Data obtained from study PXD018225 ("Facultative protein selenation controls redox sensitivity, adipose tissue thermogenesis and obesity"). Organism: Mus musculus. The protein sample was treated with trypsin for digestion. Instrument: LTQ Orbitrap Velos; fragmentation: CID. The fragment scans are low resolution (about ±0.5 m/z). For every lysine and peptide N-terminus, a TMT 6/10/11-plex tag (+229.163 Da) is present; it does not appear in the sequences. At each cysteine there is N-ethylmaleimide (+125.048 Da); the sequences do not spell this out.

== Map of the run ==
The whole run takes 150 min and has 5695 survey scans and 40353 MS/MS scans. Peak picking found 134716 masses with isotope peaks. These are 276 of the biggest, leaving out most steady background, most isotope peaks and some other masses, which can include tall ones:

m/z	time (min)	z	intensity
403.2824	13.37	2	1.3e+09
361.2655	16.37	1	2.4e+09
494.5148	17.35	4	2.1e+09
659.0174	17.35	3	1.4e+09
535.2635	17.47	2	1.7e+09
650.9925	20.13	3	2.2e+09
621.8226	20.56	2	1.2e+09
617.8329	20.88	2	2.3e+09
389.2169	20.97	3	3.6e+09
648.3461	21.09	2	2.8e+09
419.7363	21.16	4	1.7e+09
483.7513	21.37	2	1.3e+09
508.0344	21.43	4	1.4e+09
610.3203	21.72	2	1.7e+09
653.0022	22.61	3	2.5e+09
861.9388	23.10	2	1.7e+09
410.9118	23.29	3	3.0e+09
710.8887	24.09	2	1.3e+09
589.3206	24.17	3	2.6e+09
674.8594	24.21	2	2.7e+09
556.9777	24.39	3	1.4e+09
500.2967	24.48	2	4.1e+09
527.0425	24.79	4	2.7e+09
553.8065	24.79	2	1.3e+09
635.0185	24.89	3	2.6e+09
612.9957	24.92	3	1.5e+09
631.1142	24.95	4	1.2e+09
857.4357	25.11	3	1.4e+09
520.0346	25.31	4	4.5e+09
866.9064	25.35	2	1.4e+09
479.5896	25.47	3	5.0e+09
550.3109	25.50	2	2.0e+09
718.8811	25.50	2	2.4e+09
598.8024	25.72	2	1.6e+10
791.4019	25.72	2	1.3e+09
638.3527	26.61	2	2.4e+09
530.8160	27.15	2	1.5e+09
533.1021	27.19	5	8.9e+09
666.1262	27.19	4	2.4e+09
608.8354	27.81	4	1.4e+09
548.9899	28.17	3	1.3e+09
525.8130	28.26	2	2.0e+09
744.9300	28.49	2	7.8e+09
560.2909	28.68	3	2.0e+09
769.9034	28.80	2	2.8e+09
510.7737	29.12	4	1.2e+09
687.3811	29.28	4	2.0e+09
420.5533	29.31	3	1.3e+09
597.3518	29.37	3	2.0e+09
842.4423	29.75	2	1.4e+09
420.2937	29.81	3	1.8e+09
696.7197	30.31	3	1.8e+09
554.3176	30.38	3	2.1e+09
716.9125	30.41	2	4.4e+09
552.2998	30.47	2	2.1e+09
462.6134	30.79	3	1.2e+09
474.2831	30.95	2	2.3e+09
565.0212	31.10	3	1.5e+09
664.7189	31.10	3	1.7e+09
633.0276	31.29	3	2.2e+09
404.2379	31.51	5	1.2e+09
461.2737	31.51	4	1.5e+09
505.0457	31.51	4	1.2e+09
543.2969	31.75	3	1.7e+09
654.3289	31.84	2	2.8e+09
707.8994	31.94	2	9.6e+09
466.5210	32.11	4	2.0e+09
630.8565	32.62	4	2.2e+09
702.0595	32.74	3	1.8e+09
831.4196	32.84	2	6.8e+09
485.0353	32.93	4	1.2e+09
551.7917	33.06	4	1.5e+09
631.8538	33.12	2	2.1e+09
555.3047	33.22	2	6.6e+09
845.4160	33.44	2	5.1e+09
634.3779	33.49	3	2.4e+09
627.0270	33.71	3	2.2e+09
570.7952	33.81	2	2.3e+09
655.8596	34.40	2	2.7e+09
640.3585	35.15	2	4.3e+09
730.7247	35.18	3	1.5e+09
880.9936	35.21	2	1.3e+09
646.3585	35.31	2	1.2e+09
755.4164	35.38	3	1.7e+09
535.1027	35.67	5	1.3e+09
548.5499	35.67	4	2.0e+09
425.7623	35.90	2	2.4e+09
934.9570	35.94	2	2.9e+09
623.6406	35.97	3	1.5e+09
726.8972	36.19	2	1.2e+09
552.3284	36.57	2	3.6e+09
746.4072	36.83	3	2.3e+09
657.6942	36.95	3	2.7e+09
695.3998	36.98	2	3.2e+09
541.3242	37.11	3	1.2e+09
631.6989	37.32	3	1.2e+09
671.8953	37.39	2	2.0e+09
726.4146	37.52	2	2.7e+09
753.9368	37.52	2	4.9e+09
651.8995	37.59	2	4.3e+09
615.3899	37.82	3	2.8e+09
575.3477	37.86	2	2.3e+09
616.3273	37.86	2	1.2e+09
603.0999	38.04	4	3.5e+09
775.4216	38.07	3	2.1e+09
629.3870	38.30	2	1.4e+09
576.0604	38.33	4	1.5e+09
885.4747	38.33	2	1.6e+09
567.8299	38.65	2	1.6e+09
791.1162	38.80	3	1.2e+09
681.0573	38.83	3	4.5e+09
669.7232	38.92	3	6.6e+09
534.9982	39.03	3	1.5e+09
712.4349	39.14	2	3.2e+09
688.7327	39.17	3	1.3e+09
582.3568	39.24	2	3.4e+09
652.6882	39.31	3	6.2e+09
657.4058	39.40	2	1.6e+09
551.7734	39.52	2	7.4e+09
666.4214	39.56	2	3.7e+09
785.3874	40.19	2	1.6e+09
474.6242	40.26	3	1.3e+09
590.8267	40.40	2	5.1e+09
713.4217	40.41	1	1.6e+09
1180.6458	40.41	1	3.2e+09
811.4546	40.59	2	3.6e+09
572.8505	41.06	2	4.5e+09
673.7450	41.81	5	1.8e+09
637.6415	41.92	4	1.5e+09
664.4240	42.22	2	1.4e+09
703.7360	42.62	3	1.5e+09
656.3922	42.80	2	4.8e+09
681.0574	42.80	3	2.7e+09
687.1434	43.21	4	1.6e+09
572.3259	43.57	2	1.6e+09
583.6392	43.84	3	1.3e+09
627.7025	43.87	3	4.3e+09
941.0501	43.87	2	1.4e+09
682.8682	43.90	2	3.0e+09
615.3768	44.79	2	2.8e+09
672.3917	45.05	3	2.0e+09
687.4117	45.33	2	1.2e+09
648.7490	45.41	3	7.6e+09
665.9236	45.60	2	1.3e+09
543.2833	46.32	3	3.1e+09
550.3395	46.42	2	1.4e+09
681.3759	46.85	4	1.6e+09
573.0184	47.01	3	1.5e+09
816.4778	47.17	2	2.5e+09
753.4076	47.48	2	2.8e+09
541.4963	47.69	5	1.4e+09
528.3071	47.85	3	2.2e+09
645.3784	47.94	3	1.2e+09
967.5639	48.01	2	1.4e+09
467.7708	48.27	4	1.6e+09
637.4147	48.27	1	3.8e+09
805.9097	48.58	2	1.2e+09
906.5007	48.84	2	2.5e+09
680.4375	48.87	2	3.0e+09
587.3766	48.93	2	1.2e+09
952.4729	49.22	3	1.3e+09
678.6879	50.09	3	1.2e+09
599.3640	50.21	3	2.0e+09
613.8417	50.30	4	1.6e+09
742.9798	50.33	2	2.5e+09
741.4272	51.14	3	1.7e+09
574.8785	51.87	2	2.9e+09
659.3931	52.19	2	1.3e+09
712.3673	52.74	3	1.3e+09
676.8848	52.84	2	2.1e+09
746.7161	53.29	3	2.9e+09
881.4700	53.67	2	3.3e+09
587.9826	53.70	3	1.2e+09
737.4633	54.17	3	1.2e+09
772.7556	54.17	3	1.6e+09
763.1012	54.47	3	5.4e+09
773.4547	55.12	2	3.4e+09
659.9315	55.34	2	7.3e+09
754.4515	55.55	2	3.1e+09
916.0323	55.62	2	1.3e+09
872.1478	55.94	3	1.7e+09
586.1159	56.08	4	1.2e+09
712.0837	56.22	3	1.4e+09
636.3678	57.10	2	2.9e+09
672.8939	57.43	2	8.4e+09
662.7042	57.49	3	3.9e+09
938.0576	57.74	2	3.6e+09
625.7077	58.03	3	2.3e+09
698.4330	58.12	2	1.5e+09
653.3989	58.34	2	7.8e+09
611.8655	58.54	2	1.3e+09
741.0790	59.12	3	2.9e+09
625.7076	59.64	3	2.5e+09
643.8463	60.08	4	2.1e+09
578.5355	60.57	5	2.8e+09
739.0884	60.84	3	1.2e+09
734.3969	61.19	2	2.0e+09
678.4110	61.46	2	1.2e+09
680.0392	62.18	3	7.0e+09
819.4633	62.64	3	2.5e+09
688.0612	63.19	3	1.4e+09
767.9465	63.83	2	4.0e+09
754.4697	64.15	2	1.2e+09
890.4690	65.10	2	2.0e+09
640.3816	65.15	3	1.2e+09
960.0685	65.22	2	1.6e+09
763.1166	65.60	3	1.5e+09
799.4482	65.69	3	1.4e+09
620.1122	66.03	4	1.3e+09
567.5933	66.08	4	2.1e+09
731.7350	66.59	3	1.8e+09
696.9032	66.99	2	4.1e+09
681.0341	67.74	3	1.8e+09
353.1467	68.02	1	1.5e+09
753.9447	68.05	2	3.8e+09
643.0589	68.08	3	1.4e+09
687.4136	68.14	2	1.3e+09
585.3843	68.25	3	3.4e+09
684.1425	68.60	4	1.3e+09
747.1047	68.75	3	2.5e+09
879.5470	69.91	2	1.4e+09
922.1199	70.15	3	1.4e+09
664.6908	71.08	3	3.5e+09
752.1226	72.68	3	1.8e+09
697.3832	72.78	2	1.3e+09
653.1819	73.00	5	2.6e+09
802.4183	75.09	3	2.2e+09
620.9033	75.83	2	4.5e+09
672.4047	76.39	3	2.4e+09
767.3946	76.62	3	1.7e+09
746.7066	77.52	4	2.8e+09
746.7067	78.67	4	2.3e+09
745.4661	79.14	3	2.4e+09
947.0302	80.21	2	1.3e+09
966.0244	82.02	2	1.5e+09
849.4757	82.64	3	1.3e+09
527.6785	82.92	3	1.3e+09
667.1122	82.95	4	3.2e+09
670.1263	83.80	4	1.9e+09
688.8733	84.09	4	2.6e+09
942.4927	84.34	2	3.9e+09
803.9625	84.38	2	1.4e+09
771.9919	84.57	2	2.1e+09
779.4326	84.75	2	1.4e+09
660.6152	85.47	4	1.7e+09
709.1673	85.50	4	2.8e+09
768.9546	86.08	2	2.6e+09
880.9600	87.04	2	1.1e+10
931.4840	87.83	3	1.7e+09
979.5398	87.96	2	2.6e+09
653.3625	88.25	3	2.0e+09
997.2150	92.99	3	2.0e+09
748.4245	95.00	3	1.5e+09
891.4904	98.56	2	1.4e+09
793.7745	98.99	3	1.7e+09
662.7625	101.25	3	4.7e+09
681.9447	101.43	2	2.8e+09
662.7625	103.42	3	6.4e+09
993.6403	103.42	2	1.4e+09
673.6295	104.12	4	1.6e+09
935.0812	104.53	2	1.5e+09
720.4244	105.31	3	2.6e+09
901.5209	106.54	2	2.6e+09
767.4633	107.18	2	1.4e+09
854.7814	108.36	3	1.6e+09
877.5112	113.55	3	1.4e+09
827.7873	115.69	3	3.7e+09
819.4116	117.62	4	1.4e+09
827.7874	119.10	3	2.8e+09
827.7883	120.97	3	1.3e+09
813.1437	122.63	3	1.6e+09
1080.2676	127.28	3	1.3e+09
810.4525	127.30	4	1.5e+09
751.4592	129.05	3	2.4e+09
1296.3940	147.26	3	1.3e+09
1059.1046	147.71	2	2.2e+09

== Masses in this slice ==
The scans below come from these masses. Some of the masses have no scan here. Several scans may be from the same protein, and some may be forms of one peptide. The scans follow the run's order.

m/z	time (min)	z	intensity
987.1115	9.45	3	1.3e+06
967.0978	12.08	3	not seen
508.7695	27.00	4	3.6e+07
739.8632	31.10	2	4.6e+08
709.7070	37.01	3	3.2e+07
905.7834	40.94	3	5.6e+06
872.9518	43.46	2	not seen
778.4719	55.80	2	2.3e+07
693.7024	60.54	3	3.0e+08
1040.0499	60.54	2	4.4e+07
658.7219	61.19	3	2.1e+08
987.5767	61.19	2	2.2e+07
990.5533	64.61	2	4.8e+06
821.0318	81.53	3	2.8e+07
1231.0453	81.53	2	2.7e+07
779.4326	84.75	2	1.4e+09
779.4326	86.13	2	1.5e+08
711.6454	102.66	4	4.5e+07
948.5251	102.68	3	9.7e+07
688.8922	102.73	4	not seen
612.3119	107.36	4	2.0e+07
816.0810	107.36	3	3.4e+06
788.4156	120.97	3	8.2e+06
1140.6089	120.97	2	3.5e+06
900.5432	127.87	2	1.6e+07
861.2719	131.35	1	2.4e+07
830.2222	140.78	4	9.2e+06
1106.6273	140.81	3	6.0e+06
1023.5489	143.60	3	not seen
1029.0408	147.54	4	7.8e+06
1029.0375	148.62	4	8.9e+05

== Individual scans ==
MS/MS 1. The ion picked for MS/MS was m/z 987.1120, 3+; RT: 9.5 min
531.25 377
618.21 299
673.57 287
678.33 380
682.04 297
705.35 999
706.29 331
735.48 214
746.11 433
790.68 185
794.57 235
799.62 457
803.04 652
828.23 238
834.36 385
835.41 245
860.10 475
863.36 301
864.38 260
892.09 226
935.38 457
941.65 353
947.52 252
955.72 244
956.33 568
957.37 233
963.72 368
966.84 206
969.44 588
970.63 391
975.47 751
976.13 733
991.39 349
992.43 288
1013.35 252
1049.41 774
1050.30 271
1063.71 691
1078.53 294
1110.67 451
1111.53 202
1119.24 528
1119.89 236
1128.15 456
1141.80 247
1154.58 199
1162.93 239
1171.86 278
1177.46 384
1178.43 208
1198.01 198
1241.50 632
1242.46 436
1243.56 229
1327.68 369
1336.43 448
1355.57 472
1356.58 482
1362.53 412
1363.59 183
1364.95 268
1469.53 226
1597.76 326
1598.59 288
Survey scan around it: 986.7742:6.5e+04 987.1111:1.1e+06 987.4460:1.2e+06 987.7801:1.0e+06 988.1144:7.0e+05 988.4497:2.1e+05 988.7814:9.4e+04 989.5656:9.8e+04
Fragment ions:
ion	m/z
y6	531.25
y7	618.21
b4-NH3 or b10++	678.33
y14++	682.04
y8	705.35
y8 isotope	706.29
b11++	735.48
y15++	746.11
y16++	803.04
b13++	828.23
y9	834.36
y17++	860.10
b6	863.36
b14++	892.09
y10	935.38
y18++	941.65
b15++	956.33
b7	991.39
b16++	1013.35
y11	1049.41
y11 isotope	1050.30
b17++	1063.71
b8	1078.53
b18++	1128.15
b19++	1171.86
y12	1177.46
y12 isotope	1178.43
b9	1241.50
b9 isotope	1242.46
b23++	1336.43
b10	1355.57
b10 isotope	1356.58
y14	1362.53
y14 isotope	1363.59
b24++	1364.95
b11	1469.53
b12	1597.76
b12 isotope	1598.59
Peptide: QSSYGQ[-17.0265]QSYNNQGQQNTESSGGQGGR [0.30]; alternatively Q[-17.0265]SSYGQQSYNNQGQQNTESSGGQGGR [0.25]; alternatively QSSYGQQ[-17.0265]SYNNQGQQNTESSGGQGGR [0.10]
The fragments leave the site open.

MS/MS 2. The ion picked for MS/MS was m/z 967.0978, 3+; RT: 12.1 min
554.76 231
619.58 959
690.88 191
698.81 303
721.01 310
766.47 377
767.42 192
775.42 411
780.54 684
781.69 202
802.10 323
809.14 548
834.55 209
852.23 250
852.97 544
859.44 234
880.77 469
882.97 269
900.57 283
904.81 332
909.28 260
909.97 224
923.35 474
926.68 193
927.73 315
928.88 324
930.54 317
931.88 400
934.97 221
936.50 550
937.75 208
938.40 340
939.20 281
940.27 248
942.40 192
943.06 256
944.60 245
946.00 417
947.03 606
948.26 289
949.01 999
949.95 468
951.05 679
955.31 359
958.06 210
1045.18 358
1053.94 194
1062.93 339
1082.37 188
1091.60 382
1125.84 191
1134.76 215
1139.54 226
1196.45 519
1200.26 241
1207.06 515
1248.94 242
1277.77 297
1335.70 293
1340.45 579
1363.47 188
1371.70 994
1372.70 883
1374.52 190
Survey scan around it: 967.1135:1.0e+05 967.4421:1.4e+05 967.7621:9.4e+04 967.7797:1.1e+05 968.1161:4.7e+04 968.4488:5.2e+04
Fragment ions:
ion	m/z
y25+++	775.42
y19++	923.35
b20++	930.54
y20-H2O++	943.06
Peptide: GGSGSGSGGYGGDRSGGYGGDRSGGYGGDR picked at isotope +1 [0.60]

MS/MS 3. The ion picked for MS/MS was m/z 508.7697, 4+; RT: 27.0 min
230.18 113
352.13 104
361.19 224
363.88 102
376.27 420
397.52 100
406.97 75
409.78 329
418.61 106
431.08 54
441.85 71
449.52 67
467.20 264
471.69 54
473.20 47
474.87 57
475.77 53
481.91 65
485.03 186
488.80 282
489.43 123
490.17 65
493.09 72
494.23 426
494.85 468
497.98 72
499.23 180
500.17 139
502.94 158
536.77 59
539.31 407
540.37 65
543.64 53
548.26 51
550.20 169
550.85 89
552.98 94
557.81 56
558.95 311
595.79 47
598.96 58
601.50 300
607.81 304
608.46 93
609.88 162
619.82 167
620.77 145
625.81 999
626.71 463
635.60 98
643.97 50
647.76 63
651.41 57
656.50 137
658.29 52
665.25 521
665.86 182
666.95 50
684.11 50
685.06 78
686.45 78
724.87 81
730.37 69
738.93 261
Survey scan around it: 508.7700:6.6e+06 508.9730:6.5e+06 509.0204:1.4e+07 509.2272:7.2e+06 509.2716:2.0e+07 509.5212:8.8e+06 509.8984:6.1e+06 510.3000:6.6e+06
Fragment ions:
ion	m/z
b3++	352.13
b1	361.19
y1	376.27
b4++	409.78
b5++	467.20
y2	539.31
y2 isotope	540.37
y6++	550.20
y7++	607.81
b7++	609.88
y8++	665.25
Peptide: MWRDDREQFYK [0.99]

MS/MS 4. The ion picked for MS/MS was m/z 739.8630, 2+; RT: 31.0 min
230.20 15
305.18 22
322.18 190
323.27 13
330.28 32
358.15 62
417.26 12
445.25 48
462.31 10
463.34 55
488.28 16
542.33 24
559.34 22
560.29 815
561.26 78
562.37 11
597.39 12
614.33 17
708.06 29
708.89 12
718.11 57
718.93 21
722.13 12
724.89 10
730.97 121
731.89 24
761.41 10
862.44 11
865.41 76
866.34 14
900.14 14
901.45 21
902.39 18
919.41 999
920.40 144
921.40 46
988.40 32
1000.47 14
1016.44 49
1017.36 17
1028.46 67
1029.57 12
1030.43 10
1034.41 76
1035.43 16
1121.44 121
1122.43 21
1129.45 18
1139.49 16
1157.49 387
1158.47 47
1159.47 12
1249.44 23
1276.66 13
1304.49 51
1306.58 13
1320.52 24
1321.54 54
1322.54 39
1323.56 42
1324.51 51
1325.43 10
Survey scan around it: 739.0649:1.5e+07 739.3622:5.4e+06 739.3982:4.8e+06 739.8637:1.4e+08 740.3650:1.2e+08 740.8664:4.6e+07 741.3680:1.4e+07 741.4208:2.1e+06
Fragment ions:
ion	m/z
y2-NH3	305.18
y2	322.18
a1	330.28
b1	358.15
b2	445.25
b3-H2O	542.33
b3	560.29
p-H2O++	730.97
b6	865.41
b6 isotope	866.34
y7-H2O	901.45
y7	919.41
y7 isotope	920.40
y8-H2O	1016.44
b7	1028.46
b7 isotope	1029.57
y8	1034.41
y8 isotope	1035.43
y9	1121.44
y9 isotope	1122.43
b8	1157.49
b8 isotope	1158.47
b9	1304.49
Peptide: QSN[+0.9840]GTFYEFR [0.99]

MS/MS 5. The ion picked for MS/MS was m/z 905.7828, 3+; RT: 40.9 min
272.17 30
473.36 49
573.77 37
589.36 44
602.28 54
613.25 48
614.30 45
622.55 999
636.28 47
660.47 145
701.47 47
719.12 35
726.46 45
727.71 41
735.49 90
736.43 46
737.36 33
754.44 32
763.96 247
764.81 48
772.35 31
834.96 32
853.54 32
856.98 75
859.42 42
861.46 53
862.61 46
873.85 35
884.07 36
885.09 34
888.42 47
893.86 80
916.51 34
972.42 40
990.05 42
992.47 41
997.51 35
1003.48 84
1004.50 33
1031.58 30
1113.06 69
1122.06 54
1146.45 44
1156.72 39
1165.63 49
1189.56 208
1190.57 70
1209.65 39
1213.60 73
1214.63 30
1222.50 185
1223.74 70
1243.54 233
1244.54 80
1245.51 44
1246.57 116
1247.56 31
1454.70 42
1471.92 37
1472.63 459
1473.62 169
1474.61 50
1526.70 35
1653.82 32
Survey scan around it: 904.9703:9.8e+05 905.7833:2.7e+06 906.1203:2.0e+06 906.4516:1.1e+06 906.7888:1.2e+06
Fragment ions:
ion	m/z
y2	272.17
y11++	573.77
y12-H2O++	613.25
y12++	622.55
y5	636.28
b4	701.47
y14++	735.49
y15++	763.96
y16++	856.98
b6	859.42
a7	888.42
b7	916.51
b18++	990.05
y9	992.47
b8	1003.48
b8 isotope	1004.50
b20-H2O++	1113.06
b20++	1122.06
y11	1146.45
b21++	1165.63
b9	1189.56
b9 isotope	1190.57
b22-H2O++	1213.60
b22++	1222.50
y12	1243.54
y12 isotope	1244.54
b10	1246.57
b10 isotope	1247.56
b12-H2O	1454.70
b12	1472.63
b12 isotope	1473.62
y15	1526.70
Peptide: ETIQGTGSWGPEPPGPGTTYSNPR [0.99]

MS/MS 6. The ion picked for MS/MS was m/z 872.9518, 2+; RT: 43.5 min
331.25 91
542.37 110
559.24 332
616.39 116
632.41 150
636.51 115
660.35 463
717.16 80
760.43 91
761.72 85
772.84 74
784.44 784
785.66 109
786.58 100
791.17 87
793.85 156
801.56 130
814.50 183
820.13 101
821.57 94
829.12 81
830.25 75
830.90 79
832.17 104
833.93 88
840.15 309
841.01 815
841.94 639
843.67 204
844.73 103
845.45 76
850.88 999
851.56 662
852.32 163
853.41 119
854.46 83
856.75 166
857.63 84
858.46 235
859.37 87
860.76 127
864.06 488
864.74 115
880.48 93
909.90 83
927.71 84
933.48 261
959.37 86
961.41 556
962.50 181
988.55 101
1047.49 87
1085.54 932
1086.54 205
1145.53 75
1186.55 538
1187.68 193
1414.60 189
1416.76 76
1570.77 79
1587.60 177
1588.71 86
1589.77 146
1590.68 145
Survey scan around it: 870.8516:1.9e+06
Fragment ions:
ion	m/z
b1	331.25
y5 or b2	559.24
a3	632.41
b3	660.35
y8	784.44
b5	814.50
p-H2O++	864.06
a6	933.48
b6	961.41
b6 isotope	962.50
y10	988.55
y11	1085.54
y11 isotope	1086.54
y12	1186.55
y12 isotope	1187.68
y13	1414.60
b13	1570.77
Peptide: TCTPGFPGAPSTVR [0.99]

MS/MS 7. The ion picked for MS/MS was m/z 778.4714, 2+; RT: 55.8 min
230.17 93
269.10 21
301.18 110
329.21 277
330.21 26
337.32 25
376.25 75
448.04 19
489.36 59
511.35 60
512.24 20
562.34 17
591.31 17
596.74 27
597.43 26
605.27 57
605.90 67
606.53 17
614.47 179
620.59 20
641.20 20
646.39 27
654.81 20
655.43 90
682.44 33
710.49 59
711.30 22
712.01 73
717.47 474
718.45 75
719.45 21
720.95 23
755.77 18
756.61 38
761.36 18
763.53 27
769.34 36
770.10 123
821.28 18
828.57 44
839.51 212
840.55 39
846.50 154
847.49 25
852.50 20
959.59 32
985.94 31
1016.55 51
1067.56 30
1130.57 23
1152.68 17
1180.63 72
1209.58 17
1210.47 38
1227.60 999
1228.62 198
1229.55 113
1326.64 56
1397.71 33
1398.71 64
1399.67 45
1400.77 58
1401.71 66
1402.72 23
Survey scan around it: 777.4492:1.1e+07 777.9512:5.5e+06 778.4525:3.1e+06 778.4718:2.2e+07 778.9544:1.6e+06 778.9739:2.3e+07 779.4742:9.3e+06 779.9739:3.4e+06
Fragment ions:
ion	m/z
a1	301.18
b1	329.21
y1	376.25
y2	489.36
b4	597.43
y9++	614.47
a5	682.44
b5	710.49
b5 isotope	711.30
y4	717.47
y4 isotope	718.45
y5-H2O	828.57
b6	839.51
b6 isotope	840.55
y5	846.50
y5 isotope	847.49
y6	959.59
y7	1016.55
b8	1067.56
y8	1130.57
b9	1180.63
y9	1227.60
y9 isotope	1228.62
Peptide: VPNGIEPMLK [0.99]

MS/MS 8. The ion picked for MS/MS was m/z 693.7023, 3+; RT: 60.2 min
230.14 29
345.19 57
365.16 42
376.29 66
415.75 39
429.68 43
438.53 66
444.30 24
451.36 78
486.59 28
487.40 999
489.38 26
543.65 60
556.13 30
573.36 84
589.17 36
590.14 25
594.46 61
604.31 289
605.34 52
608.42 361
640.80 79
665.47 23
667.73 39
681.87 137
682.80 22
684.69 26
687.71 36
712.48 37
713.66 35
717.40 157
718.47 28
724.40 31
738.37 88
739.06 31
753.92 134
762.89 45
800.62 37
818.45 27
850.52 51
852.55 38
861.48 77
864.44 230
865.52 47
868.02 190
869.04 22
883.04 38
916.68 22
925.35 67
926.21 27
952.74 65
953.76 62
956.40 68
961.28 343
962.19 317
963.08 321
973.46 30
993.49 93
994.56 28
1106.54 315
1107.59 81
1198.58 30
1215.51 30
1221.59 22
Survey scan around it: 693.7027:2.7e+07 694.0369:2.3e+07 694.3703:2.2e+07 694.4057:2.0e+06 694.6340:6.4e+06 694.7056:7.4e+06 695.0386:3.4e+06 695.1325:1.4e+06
Fragment ions:
ion	m/z
b1	345.19
b4++	365.16
y1	376.29
b5++	429.68
b2	444.30
b6++	487.40
b3	573.36
y2	604.31
y2 isotope	605.34
b8++	608.42
b9++	681.87
y3	717.40
y3 isotope	718.47
b10++	738.37
y9++	753.92
y10++	818.45
b11++	852.55
y4	864.44
y4 isotope	865.52
y11++	868.02
b6-NH3	956.40
b6	973.46
y5	993.49
y5 isotope	994.56
y6	1106.54
y6 isotope	1107.59
b8-NH3	1198.58
b8	1215.51
y7	1221.59
Peptide: DVEREDIEFICK [0.99]

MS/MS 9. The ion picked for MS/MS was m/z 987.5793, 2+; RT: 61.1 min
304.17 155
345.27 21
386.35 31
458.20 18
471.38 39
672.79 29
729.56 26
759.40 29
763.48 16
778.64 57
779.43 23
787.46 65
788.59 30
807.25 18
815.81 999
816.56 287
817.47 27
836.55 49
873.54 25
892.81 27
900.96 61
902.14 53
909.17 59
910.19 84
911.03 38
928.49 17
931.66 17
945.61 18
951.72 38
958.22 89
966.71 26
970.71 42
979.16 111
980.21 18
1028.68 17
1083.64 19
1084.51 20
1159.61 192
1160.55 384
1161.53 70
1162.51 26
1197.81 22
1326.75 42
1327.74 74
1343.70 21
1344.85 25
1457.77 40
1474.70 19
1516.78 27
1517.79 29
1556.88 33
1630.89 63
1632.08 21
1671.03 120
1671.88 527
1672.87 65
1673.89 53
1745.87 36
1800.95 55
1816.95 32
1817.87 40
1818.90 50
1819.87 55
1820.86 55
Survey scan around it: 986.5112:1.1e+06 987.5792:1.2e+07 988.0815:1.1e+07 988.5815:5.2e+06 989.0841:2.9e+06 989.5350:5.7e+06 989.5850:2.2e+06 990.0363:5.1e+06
Fragment ions:
ion	m/z
y2	304.17
b1	345.27
a3	787.46
y12++	815.81
y7-H2O	873.54
b5-H2O	951.72
b6	1083.64
y10	1159.61
b8-NH3	1326.75
y11	1516.78
y11 isotope	1517.79
b11	1671.03
Peptide: DLKPGNIFLVDER [0.99]

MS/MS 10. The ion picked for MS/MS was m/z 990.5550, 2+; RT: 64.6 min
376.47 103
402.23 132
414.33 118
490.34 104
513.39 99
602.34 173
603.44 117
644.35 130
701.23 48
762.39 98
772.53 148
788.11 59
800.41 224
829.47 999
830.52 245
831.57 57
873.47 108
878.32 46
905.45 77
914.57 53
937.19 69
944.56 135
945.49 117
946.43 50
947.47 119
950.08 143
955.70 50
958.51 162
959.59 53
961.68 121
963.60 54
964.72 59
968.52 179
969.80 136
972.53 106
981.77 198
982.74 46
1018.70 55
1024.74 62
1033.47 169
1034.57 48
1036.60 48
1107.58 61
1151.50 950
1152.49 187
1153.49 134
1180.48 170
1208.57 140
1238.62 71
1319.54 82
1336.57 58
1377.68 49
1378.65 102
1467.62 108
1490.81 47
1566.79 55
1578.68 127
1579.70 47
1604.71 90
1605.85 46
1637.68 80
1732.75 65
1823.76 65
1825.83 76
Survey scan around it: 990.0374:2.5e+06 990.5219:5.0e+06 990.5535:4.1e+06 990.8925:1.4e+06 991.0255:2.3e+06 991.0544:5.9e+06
Fragment ions:
ion	m/z
y1	376.47
b2	414.33
y2	490.34
b3	513.39
y3	603.44
b4	644.35
b5	772.53
y5	829.47
y5 isotope	830.52
b6	873.47
y6	944.56
p-H2O++	981.77
b7-H2O	1018.70
b7	1036.60
y7	1107.58
b8	1151.50
b8 isotope	1152.49
y8	1208.57
y9	1336.57
b10	1377.68
y10	1467.62
b11	1490.81
y11	1566.79
b12	1604.71
b12 isotope	1605.85
Peptide: LAVMQTYDPEINK [0.99]

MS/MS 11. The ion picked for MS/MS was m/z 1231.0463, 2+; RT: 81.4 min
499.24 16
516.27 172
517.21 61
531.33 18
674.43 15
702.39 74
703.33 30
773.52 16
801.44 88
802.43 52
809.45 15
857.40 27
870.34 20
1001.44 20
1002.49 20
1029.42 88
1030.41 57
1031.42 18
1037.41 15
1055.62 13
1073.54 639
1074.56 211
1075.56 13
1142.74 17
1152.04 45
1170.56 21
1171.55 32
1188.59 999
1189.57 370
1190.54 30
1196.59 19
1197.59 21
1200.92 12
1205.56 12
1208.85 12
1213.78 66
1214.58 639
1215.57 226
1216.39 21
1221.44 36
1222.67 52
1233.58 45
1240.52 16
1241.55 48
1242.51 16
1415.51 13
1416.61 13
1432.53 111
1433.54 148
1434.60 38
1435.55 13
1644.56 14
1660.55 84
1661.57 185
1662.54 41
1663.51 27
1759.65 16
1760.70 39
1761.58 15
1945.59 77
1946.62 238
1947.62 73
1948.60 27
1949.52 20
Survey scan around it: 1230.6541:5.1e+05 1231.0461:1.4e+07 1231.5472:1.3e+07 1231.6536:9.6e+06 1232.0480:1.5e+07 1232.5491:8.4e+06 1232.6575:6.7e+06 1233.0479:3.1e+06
Fragment ions:
ion	m/z
b3-NH3	499.24
b3	516.27
b3 isotope	517.21
b4	702.39
b4 isotope	703.33
b5	801.44
b5 isotope	802.43
a6	1001.44
b6	1029.42
b6 isotope	1030.41
y8	1037.41
y10	1221.44
y12	1432.53
y13	1660.55
y15	1945.59
Peptide: NGDWVCPNPSCGNMNFAR [0.90]

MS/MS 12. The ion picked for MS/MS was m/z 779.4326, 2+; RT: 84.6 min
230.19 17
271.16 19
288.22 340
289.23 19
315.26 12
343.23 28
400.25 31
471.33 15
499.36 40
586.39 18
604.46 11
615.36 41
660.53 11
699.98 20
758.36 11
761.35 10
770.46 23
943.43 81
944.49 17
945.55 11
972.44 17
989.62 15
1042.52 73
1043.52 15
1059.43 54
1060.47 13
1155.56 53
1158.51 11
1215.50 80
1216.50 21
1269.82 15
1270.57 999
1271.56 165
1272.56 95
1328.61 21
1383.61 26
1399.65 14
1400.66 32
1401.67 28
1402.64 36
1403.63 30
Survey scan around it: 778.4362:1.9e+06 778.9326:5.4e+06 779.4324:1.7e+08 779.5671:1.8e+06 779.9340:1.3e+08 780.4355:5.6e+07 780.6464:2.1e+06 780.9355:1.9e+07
Fragment ions:
ion	m/z
y2	288.22
a1	315.26
b1	343.23
b2	400.25
a3	471.33
b3	499.36
b4	586.39
y5	615.36
p-H2O++	770.46
b6	943.43
b6 isotope	944.49
b7	1042.52
b7 isotope	1043.52
y8	1059.43
y8 isotope	1060.47
b8	1155.56
y10	1215.50
y10 isotope	1216.50
b9	1270.57
b9 isotope	1271.56
b10	1383.61
Peptide: LGVSCEVIDLR [0.99]

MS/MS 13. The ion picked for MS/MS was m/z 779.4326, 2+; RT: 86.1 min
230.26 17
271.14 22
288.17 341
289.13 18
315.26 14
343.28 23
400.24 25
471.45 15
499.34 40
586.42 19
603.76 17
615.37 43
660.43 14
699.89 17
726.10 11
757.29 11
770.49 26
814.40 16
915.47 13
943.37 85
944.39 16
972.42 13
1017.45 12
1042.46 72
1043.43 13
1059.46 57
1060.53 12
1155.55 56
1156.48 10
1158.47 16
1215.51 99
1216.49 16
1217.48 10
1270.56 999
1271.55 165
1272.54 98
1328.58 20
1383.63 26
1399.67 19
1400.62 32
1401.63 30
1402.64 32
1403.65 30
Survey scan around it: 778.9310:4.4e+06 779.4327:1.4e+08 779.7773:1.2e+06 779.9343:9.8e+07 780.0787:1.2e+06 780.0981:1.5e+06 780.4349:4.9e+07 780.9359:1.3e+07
Same precursor as scan 12, but 2 min later. Recurring here: scan 12's b6, b8, b9, b10, y2, y5, y8 and y10.
Fragment ions:
ion	m/z
y2-NH3	271.14
y2	288.17
a1	315.26
b1	343.28
b2	400.24
b3	499.34
y5	615.37
p-H2O++	770.49
b5	814.40
b6	943.37
b6 isotope	944.39
y8	1059.46
y8 isotope	1060.53
b8	1155.55
b8 isotope	1156.48
y10	1215.51
y10 isotope	1216.49
b9	1270.56
b9 isotope	1271.55
b10	1383.63
Peptide: LGVSCEVIDLR [0.99]

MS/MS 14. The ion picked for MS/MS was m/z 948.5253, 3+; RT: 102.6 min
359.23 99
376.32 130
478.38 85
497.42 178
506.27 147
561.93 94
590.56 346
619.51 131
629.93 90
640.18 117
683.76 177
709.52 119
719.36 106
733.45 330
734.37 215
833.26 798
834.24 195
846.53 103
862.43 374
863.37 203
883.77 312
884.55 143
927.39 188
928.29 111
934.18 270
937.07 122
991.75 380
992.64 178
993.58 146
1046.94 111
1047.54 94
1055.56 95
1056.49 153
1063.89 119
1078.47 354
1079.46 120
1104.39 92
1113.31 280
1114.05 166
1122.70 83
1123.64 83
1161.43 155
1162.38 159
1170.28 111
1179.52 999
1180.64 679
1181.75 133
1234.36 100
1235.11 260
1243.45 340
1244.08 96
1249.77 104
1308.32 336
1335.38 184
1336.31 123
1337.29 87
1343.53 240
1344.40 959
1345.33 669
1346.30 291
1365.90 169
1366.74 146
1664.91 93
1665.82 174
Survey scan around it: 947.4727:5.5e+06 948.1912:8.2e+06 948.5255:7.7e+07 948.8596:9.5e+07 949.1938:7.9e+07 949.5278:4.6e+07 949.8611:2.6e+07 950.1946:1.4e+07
Fragment ions:
ion	m/z
b1 or y1-NH3	359.23
y1	376.32
y4++	497.42
b2	506.27
y5++	561.93
y6++	590.56
b9-H2O++	629.93
y9++	719.36
y2	733.45
y11++ or b13++	833.26
y3	846.53
b5	862.43
b5 isotope	863.37
y12++	883.77
y14++	991.75
b17-H2O++ or y15-H2O++	1046.94
y15++ or b17++	1056.49
b7	1078.47
b7 isotope	1079.46
y16++	1113.31
y5	1122.70
b8	1179.52
b8 isotope	1180.64
y18++	1243.45
y8	1365.90
y8 isotope	1366.74
y11	1664.91
Peptide: EFLNESETPMASVGEFLKK [0.99]

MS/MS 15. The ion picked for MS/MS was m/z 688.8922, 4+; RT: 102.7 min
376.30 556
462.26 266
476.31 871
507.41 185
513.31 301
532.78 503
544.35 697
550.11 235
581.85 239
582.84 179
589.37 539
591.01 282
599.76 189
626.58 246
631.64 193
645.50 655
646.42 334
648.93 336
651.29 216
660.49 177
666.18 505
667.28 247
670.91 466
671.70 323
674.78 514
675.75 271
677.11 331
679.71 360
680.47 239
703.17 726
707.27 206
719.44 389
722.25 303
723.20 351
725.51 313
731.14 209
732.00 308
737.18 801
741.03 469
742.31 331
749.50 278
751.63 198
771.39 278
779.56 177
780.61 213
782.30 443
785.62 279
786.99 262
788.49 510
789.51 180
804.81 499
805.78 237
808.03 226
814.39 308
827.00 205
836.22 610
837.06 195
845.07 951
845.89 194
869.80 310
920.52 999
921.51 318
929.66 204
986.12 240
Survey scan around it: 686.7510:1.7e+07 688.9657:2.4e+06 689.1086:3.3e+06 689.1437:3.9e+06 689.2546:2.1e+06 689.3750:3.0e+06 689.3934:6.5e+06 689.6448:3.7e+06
Fragment ions:
ion	m/z
y1	376.30
b5++	476.31
b6++	532.78
y3	544.35
b7++	589.37
y8++	591.01
y9++	626.58
y4	645.50
y4 isotope	646.42
y10++	674.78
b9++	703.17
y11++	732.00
b10++	751.63
y5	782.30
b11++	786.99
y12++	788.49
b4	814.39
y13++	845.07
b13++	929.66
b14++	986.12
Peptide: QLCDHILLNPAVWIHTPAK [0.99]

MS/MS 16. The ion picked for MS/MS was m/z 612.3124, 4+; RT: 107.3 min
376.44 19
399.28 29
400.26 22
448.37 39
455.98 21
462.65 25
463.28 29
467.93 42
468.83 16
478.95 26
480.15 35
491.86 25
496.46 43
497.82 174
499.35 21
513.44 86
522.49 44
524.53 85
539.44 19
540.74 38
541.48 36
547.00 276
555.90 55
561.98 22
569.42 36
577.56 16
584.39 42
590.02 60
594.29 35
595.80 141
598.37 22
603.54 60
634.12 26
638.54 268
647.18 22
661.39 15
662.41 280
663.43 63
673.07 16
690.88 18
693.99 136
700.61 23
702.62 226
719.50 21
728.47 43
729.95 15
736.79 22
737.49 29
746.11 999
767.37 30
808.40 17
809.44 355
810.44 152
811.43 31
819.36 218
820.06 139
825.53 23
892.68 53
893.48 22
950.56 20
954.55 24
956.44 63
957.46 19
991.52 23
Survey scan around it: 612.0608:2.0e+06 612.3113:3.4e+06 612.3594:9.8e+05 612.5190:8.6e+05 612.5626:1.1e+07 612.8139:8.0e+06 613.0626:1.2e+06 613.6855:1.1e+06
Fragment ions:
ion	m/z
b2	448.37
y9+++	497.82
b7-H2O++	513.44
y6++	524.53
y10+++ or b3	547.00
y11+++	595.80
y7++	638.54
b4	662.41
b4 isotope	663.43
y8++	702.62
y9++	746.11
b5	809.44
b5 isotope	810.44
y10++	819.36
b11++	825.53
b13++	954.55
b6	956.44
b6 isotope	957.46
Peptide: AFVDFFSQCLHEEYK [0.99]

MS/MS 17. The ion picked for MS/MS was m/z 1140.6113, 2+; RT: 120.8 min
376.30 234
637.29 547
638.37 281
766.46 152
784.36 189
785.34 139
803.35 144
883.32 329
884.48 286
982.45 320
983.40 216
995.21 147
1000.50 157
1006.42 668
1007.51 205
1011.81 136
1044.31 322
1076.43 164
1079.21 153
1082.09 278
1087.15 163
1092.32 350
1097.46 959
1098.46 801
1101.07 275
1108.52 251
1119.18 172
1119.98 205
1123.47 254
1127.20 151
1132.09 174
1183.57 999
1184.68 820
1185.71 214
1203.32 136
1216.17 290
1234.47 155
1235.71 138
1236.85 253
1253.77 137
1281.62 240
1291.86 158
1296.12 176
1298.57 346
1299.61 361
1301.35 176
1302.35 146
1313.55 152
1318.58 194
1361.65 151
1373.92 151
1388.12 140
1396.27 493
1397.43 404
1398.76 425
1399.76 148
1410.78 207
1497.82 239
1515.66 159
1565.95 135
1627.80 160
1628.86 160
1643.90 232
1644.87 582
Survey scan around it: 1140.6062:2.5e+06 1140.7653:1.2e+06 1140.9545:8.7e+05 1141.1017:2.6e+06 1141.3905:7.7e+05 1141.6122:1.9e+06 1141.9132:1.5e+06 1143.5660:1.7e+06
Fragment ions:
ion	m/z
y1	376.30
b3	637.29
b3 isotope	638.37
y4	766.46
b4	784.36
b5	883.32
b6	982.45
b6 isotope	983.40
b7	1097.46
b7 isotope	1098.46
y7-H2O	1108.52
y8	1183.57
y8 isotope	1184.68
y9-NH3	1281.62
y9	1298.57
b12	1627.80
b12 isotope	1628.86
y12	1643.90
Peptide: YEDFVVDGFNVLYNK [0.99]

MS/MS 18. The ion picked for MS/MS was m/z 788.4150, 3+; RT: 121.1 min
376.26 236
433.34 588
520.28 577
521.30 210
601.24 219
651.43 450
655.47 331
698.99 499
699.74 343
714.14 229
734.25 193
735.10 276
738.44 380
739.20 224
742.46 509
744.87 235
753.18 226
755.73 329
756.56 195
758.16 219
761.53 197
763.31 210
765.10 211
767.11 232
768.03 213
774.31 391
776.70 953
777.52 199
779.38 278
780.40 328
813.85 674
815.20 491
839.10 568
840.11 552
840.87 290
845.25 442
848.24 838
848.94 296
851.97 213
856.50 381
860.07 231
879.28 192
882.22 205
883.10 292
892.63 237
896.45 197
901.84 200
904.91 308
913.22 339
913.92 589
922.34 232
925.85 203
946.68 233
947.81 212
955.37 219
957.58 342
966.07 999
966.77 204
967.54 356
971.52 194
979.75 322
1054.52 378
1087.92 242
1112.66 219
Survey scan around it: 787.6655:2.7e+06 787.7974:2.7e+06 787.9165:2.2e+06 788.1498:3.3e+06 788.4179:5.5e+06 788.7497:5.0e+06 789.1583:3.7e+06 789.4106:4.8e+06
Fragment ions:
ion	m/z
y1	376.26
y2	433.34
y3	520.28
y3 isotope	521.30
y4	651.43
y10++	655.47
b10++	698.99
y5	738.44
y12++	761.53
b13++	813.85
y7	896.45
b16++	966.07
y8	967.54
b8	1054.52
Peptide: LGPVDMLVNCAGTSMSGK [0.99]

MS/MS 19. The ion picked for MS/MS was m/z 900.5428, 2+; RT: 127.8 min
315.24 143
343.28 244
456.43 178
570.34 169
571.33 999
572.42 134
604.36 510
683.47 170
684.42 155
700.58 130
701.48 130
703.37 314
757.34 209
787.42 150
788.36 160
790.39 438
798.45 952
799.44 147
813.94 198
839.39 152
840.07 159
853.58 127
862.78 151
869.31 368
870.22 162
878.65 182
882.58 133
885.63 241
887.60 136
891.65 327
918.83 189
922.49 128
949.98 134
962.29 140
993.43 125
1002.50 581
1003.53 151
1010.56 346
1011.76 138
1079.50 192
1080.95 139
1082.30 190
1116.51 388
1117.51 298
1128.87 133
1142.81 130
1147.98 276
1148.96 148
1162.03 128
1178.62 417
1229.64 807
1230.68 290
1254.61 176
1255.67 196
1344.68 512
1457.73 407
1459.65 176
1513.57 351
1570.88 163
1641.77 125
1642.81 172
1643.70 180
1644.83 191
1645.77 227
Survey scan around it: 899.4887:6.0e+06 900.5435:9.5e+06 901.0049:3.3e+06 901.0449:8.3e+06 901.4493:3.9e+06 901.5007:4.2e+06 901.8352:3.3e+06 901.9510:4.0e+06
Fragment ions:
ion	m/z
a1	315.24
b1	343.28
b2	456.43
b3	571.33
b3 isotope	572.42
y2	604.36
b4	684.42
y3	703.37
y4	790.39
b5	798.45
b5 isotope	799.44
p-H2O++	891.65
y6	1002.50
y6 isotope	1003.53
b7	1010.56
b7 isotope	1011.76
y7	1116.51
y7 isotope	1117.51
b9-H2O	1178.62
y8	1229.64
y8 isotope	1230.68
y9	1344.68
y10	1457.73
Peptide: LIN[+0.9840]INVLSVCK [0.50]; alternatively LININ[+0.9840]VLSVCK [0.45]
The fragments leave the site open.

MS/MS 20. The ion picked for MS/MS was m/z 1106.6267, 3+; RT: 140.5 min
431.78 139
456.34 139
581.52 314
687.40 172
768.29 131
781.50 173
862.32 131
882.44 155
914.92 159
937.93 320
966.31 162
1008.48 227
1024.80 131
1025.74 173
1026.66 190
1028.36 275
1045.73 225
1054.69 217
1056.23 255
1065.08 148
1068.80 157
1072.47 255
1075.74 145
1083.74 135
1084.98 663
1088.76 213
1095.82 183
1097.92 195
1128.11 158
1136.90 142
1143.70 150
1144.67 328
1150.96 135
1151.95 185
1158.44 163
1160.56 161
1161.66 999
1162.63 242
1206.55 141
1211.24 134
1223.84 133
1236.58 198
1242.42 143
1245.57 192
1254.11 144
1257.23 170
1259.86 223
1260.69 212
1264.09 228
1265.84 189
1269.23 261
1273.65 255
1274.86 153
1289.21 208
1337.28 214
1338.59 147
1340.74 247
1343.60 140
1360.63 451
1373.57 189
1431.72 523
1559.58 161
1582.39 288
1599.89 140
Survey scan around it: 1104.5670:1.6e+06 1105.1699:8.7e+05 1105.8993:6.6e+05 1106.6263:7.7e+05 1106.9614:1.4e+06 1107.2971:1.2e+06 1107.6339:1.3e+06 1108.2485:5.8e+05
Fragment ions:
ion	m/z
y3++	431.78
b2	456.34
y6++	581.52
y8++	687.40
b5	781.50
b6	882.44
b19++ or y17-H2O++	1128.11
b8	1144.67
y6	1161.66
y6 isotope	1162.63
y7	1260.69
y19++	1269.23
b9	1273.65
b10	1360.63
y22++	1431.72
b13	1599.89
Peptide: LLPLDTYVESPAAVMDLVPSDKEK [0.99]

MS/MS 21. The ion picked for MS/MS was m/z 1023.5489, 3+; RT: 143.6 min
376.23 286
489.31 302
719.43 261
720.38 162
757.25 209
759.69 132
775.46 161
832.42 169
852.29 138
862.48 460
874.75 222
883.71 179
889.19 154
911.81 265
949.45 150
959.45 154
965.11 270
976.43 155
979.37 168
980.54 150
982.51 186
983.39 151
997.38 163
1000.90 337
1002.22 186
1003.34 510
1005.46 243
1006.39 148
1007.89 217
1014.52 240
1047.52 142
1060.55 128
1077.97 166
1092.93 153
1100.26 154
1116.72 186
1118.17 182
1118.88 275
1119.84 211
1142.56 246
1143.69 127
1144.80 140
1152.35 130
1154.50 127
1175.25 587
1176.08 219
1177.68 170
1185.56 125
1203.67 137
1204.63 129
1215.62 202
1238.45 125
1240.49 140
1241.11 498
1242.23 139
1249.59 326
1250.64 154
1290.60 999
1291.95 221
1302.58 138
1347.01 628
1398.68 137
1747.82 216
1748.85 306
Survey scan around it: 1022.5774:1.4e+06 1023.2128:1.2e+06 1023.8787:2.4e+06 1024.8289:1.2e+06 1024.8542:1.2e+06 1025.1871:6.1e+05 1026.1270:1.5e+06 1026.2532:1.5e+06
Fragment ions:
ion	m/z
y1	376.23
y2	489.31
y4	719.43
b6-H2O	757.25
b6	775.46
y5	832.42
b7	862.48
b15++	883.71
b8	959.45
b19++	1118.88
b20++	1175.25
b10-H2O	1185.56
b10	1203.67
b10 isotope	1204.63
b21++	1240.49
b22++	1290.60
y9	1302.58
b23++	1347.01
b15-H2O	1747.82
Peptide: GSAMQASPLMFTDQAQQDVIMVLK picked at isotope +1 [0.75]; alternatively GSAMQASPLMFTDQAQQ[+0.9840]DVIMVLK [0.10]; alternatively GSAMQASPLMFTDQ[+0.9840]AQQDVIMVLK [0.05]
Deamidation and a 13C precursor both add about 1 Da.

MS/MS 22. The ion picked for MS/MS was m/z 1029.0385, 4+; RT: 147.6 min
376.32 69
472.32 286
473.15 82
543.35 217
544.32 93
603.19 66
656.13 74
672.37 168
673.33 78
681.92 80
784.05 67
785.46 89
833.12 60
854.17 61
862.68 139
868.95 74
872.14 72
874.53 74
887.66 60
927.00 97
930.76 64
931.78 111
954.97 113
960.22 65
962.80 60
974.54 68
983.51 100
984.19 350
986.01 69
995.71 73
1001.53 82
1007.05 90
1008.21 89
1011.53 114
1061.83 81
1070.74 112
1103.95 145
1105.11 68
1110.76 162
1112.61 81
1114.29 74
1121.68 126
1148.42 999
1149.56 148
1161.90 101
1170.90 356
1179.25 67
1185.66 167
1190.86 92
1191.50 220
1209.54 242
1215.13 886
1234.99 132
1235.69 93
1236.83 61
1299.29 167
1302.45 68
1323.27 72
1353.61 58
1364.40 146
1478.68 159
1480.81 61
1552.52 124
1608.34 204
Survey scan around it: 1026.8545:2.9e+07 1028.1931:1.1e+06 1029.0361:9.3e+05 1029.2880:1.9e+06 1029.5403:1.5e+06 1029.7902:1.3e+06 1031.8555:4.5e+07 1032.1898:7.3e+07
Fragment ions:
ion	m/z
y4	472.32
y4 isotope	473.15
y5	543.35
y5 isotope	544.32
y6	672.37
y6 isotope	673.33
y7	785.46
b15++	862.68
y14++	887.66
b16++	927.00
b17-H2O++	974.54
b17++	983.51
y9-NH3	995.71
b19-H2O++	1061.83
b19++	1070.74
b21-H2O++	1161.90
b21++	1170.90
b9-H2O	1185.66
b22++	1234.99
b23++	1299.29
Peptide: LLISHEAPLTGGFASEISSTVQEECFLNLEAPISR [0.90]

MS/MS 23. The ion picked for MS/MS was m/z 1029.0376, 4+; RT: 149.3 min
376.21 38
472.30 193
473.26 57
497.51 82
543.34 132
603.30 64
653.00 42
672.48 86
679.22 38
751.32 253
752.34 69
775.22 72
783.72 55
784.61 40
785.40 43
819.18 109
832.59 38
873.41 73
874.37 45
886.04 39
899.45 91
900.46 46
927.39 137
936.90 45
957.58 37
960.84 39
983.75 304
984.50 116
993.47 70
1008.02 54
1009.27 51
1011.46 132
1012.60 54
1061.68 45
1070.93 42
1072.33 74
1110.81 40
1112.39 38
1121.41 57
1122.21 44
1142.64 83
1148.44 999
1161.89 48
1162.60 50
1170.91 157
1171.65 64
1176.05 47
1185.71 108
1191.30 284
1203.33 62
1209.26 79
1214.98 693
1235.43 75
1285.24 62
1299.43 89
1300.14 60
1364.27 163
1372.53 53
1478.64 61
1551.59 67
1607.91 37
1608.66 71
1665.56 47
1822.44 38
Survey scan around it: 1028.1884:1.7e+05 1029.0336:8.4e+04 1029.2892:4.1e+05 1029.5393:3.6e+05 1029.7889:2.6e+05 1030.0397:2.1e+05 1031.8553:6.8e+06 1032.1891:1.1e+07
The same precursor as scan 22, but 2 min later. The peaks in common include that scan's b17++, b19++, b21++, b23++, y4, y5, y6 and y7.
Fragment ions:
ion	m/z
y4	472.30
y4 isotope	473.26
b7++	497.51
y5	543.34
b10++	653.00
y6	672.48
y7	785.40
b14++	819.18
y8	899.45
y8 isotope	900.46
b16++	927.39
b17++	983.75
b7	993.47
b19-H2O++	1061.68
b19++	1070.93
b20++	1121.41
y10-NH3	1142.64
b21++	1170.91
b9-H2O	1185.71
b23++	1299.43
b27++	1607.91
Peptide: LLISHEAPLTGGFASEISSTVQEECFLNLEAPISR [0.99]

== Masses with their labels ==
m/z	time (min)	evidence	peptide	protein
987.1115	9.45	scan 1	QSSYGQ[-17.0265]QSYNNQGQQNTESSGGQGGR (only a guess)	Taf15, if the peptide is right
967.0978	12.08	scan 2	GGSGSGSGGYGGDRSGGYGGDRSGGYGGDR picked at isotope +1 (uncertain)	Taf15, if the peptide is right
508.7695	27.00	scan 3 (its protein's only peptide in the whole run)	MWRDDREQFYK	Ube2g2 (rests on one peptide)
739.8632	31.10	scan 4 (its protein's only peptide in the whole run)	QSN[+0.9840]GTFYEFR	Nipsnap3b (rests on one peptide)
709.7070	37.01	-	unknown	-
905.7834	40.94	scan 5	ETIQGTGSWGPEPPGPGTTYSNPR	Senp3
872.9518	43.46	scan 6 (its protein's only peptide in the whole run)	TCTPGFPGAPSTVR	Hcfc2 (rests on one peptide)
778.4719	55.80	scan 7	VPNGIEPMLK	Cul5
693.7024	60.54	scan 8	DVEREDIEFICK	Cct4
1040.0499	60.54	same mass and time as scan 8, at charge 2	DVEREDIEFICK	Cct4
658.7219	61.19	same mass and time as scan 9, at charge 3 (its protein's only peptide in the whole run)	DLKPGNIFLVDER	Eif2ak2 (rests on one peptide)
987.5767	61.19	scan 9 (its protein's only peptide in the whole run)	DLKPGNIFLVDER	Eif2ak2 (rests on one peptide)
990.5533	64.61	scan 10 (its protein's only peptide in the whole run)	LAVMQTYDPEINK	Trim13 (rests on one peptide)
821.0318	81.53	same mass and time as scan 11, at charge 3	NGDWVCPNPSCGNMNFAR	Taf15
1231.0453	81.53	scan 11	NGDWVCPNPSCGNMNFAR	Taf15
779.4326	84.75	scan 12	LGVSCEVIDLR	Bckdhb
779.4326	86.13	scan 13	LGVSCEVIDLR	Bckdhb
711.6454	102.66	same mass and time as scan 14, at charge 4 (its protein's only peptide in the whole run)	EFLNESETPMASVGEFLKK	Paox (rests on one peptide)
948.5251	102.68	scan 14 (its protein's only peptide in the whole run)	EFLNESETPMASVGEFLKK	Paox (rests on one peptide)
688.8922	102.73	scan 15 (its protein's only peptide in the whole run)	QLCDHILLNPAVWIHTPAK	Lrba (rests on one peptide)
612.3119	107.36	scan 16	AFVDFFSQCLHEEYK	Hsd17b12
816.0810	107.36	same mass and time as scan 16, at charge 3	AFVDFFSQCLHEEYK	Hsd17b12
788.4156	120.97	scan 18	LGPVDMLVNCAGTSMSGK	Kdsr
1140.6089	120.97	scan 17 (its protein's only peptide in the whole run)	YEDFVVDGFNVLYNK	Pdxdc1 (or a close relative) (rests on one peptide)
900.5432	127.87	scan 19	LIN[+0.9840]INVLSVCK (site uncertain)	Hsd17b12
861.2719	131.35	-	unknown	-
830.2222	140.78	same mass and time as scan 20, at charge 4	LLPLDTYVESPAAVMDLVPSDKEK	Fuom
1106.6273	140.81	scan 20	LLPLDTYVESPAAVMDLVPSDKEK	Fuom
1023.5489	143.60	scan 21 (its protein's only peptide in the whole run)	GSAMQASPLMFTDQAQQDVIMVLK picked at isotope +1 (uncertain)	Lrba (rests on one peptide)
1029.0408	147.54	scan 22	LLISHEAPLTGGFASEISSTVQEECFLNLEAPISR	Bckdhb
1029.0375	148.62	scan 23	LLISHEAPLTGGFASEISSTVQEECFLNLEAPISR	Bckdhb

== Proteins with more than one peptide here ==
- Scans 12, 13, 22 and 23: 2 peptides of 2-oxoisovalerate dehydrogenase subunit beta, mitochondrial (Bckdhb, Q6P3A8). These scans cover residues 293-303 and 323-357 of its 390 residues.
- Scans 15 and 21: 2 peptides of Lipopolysaccharide-responsive and beige-like anchor protein (Lrba, Q9ESE1). These scans cover residues 567-585 and 2483-2506 of its 2856 residues.
- Scans 16 and 19: 2 peptides of Very-long-chain 3-oxoacyl-CoA reductase (Hsd17b12, O70503). These scans cover residues 157-167 and 207-221 of its 312 residues.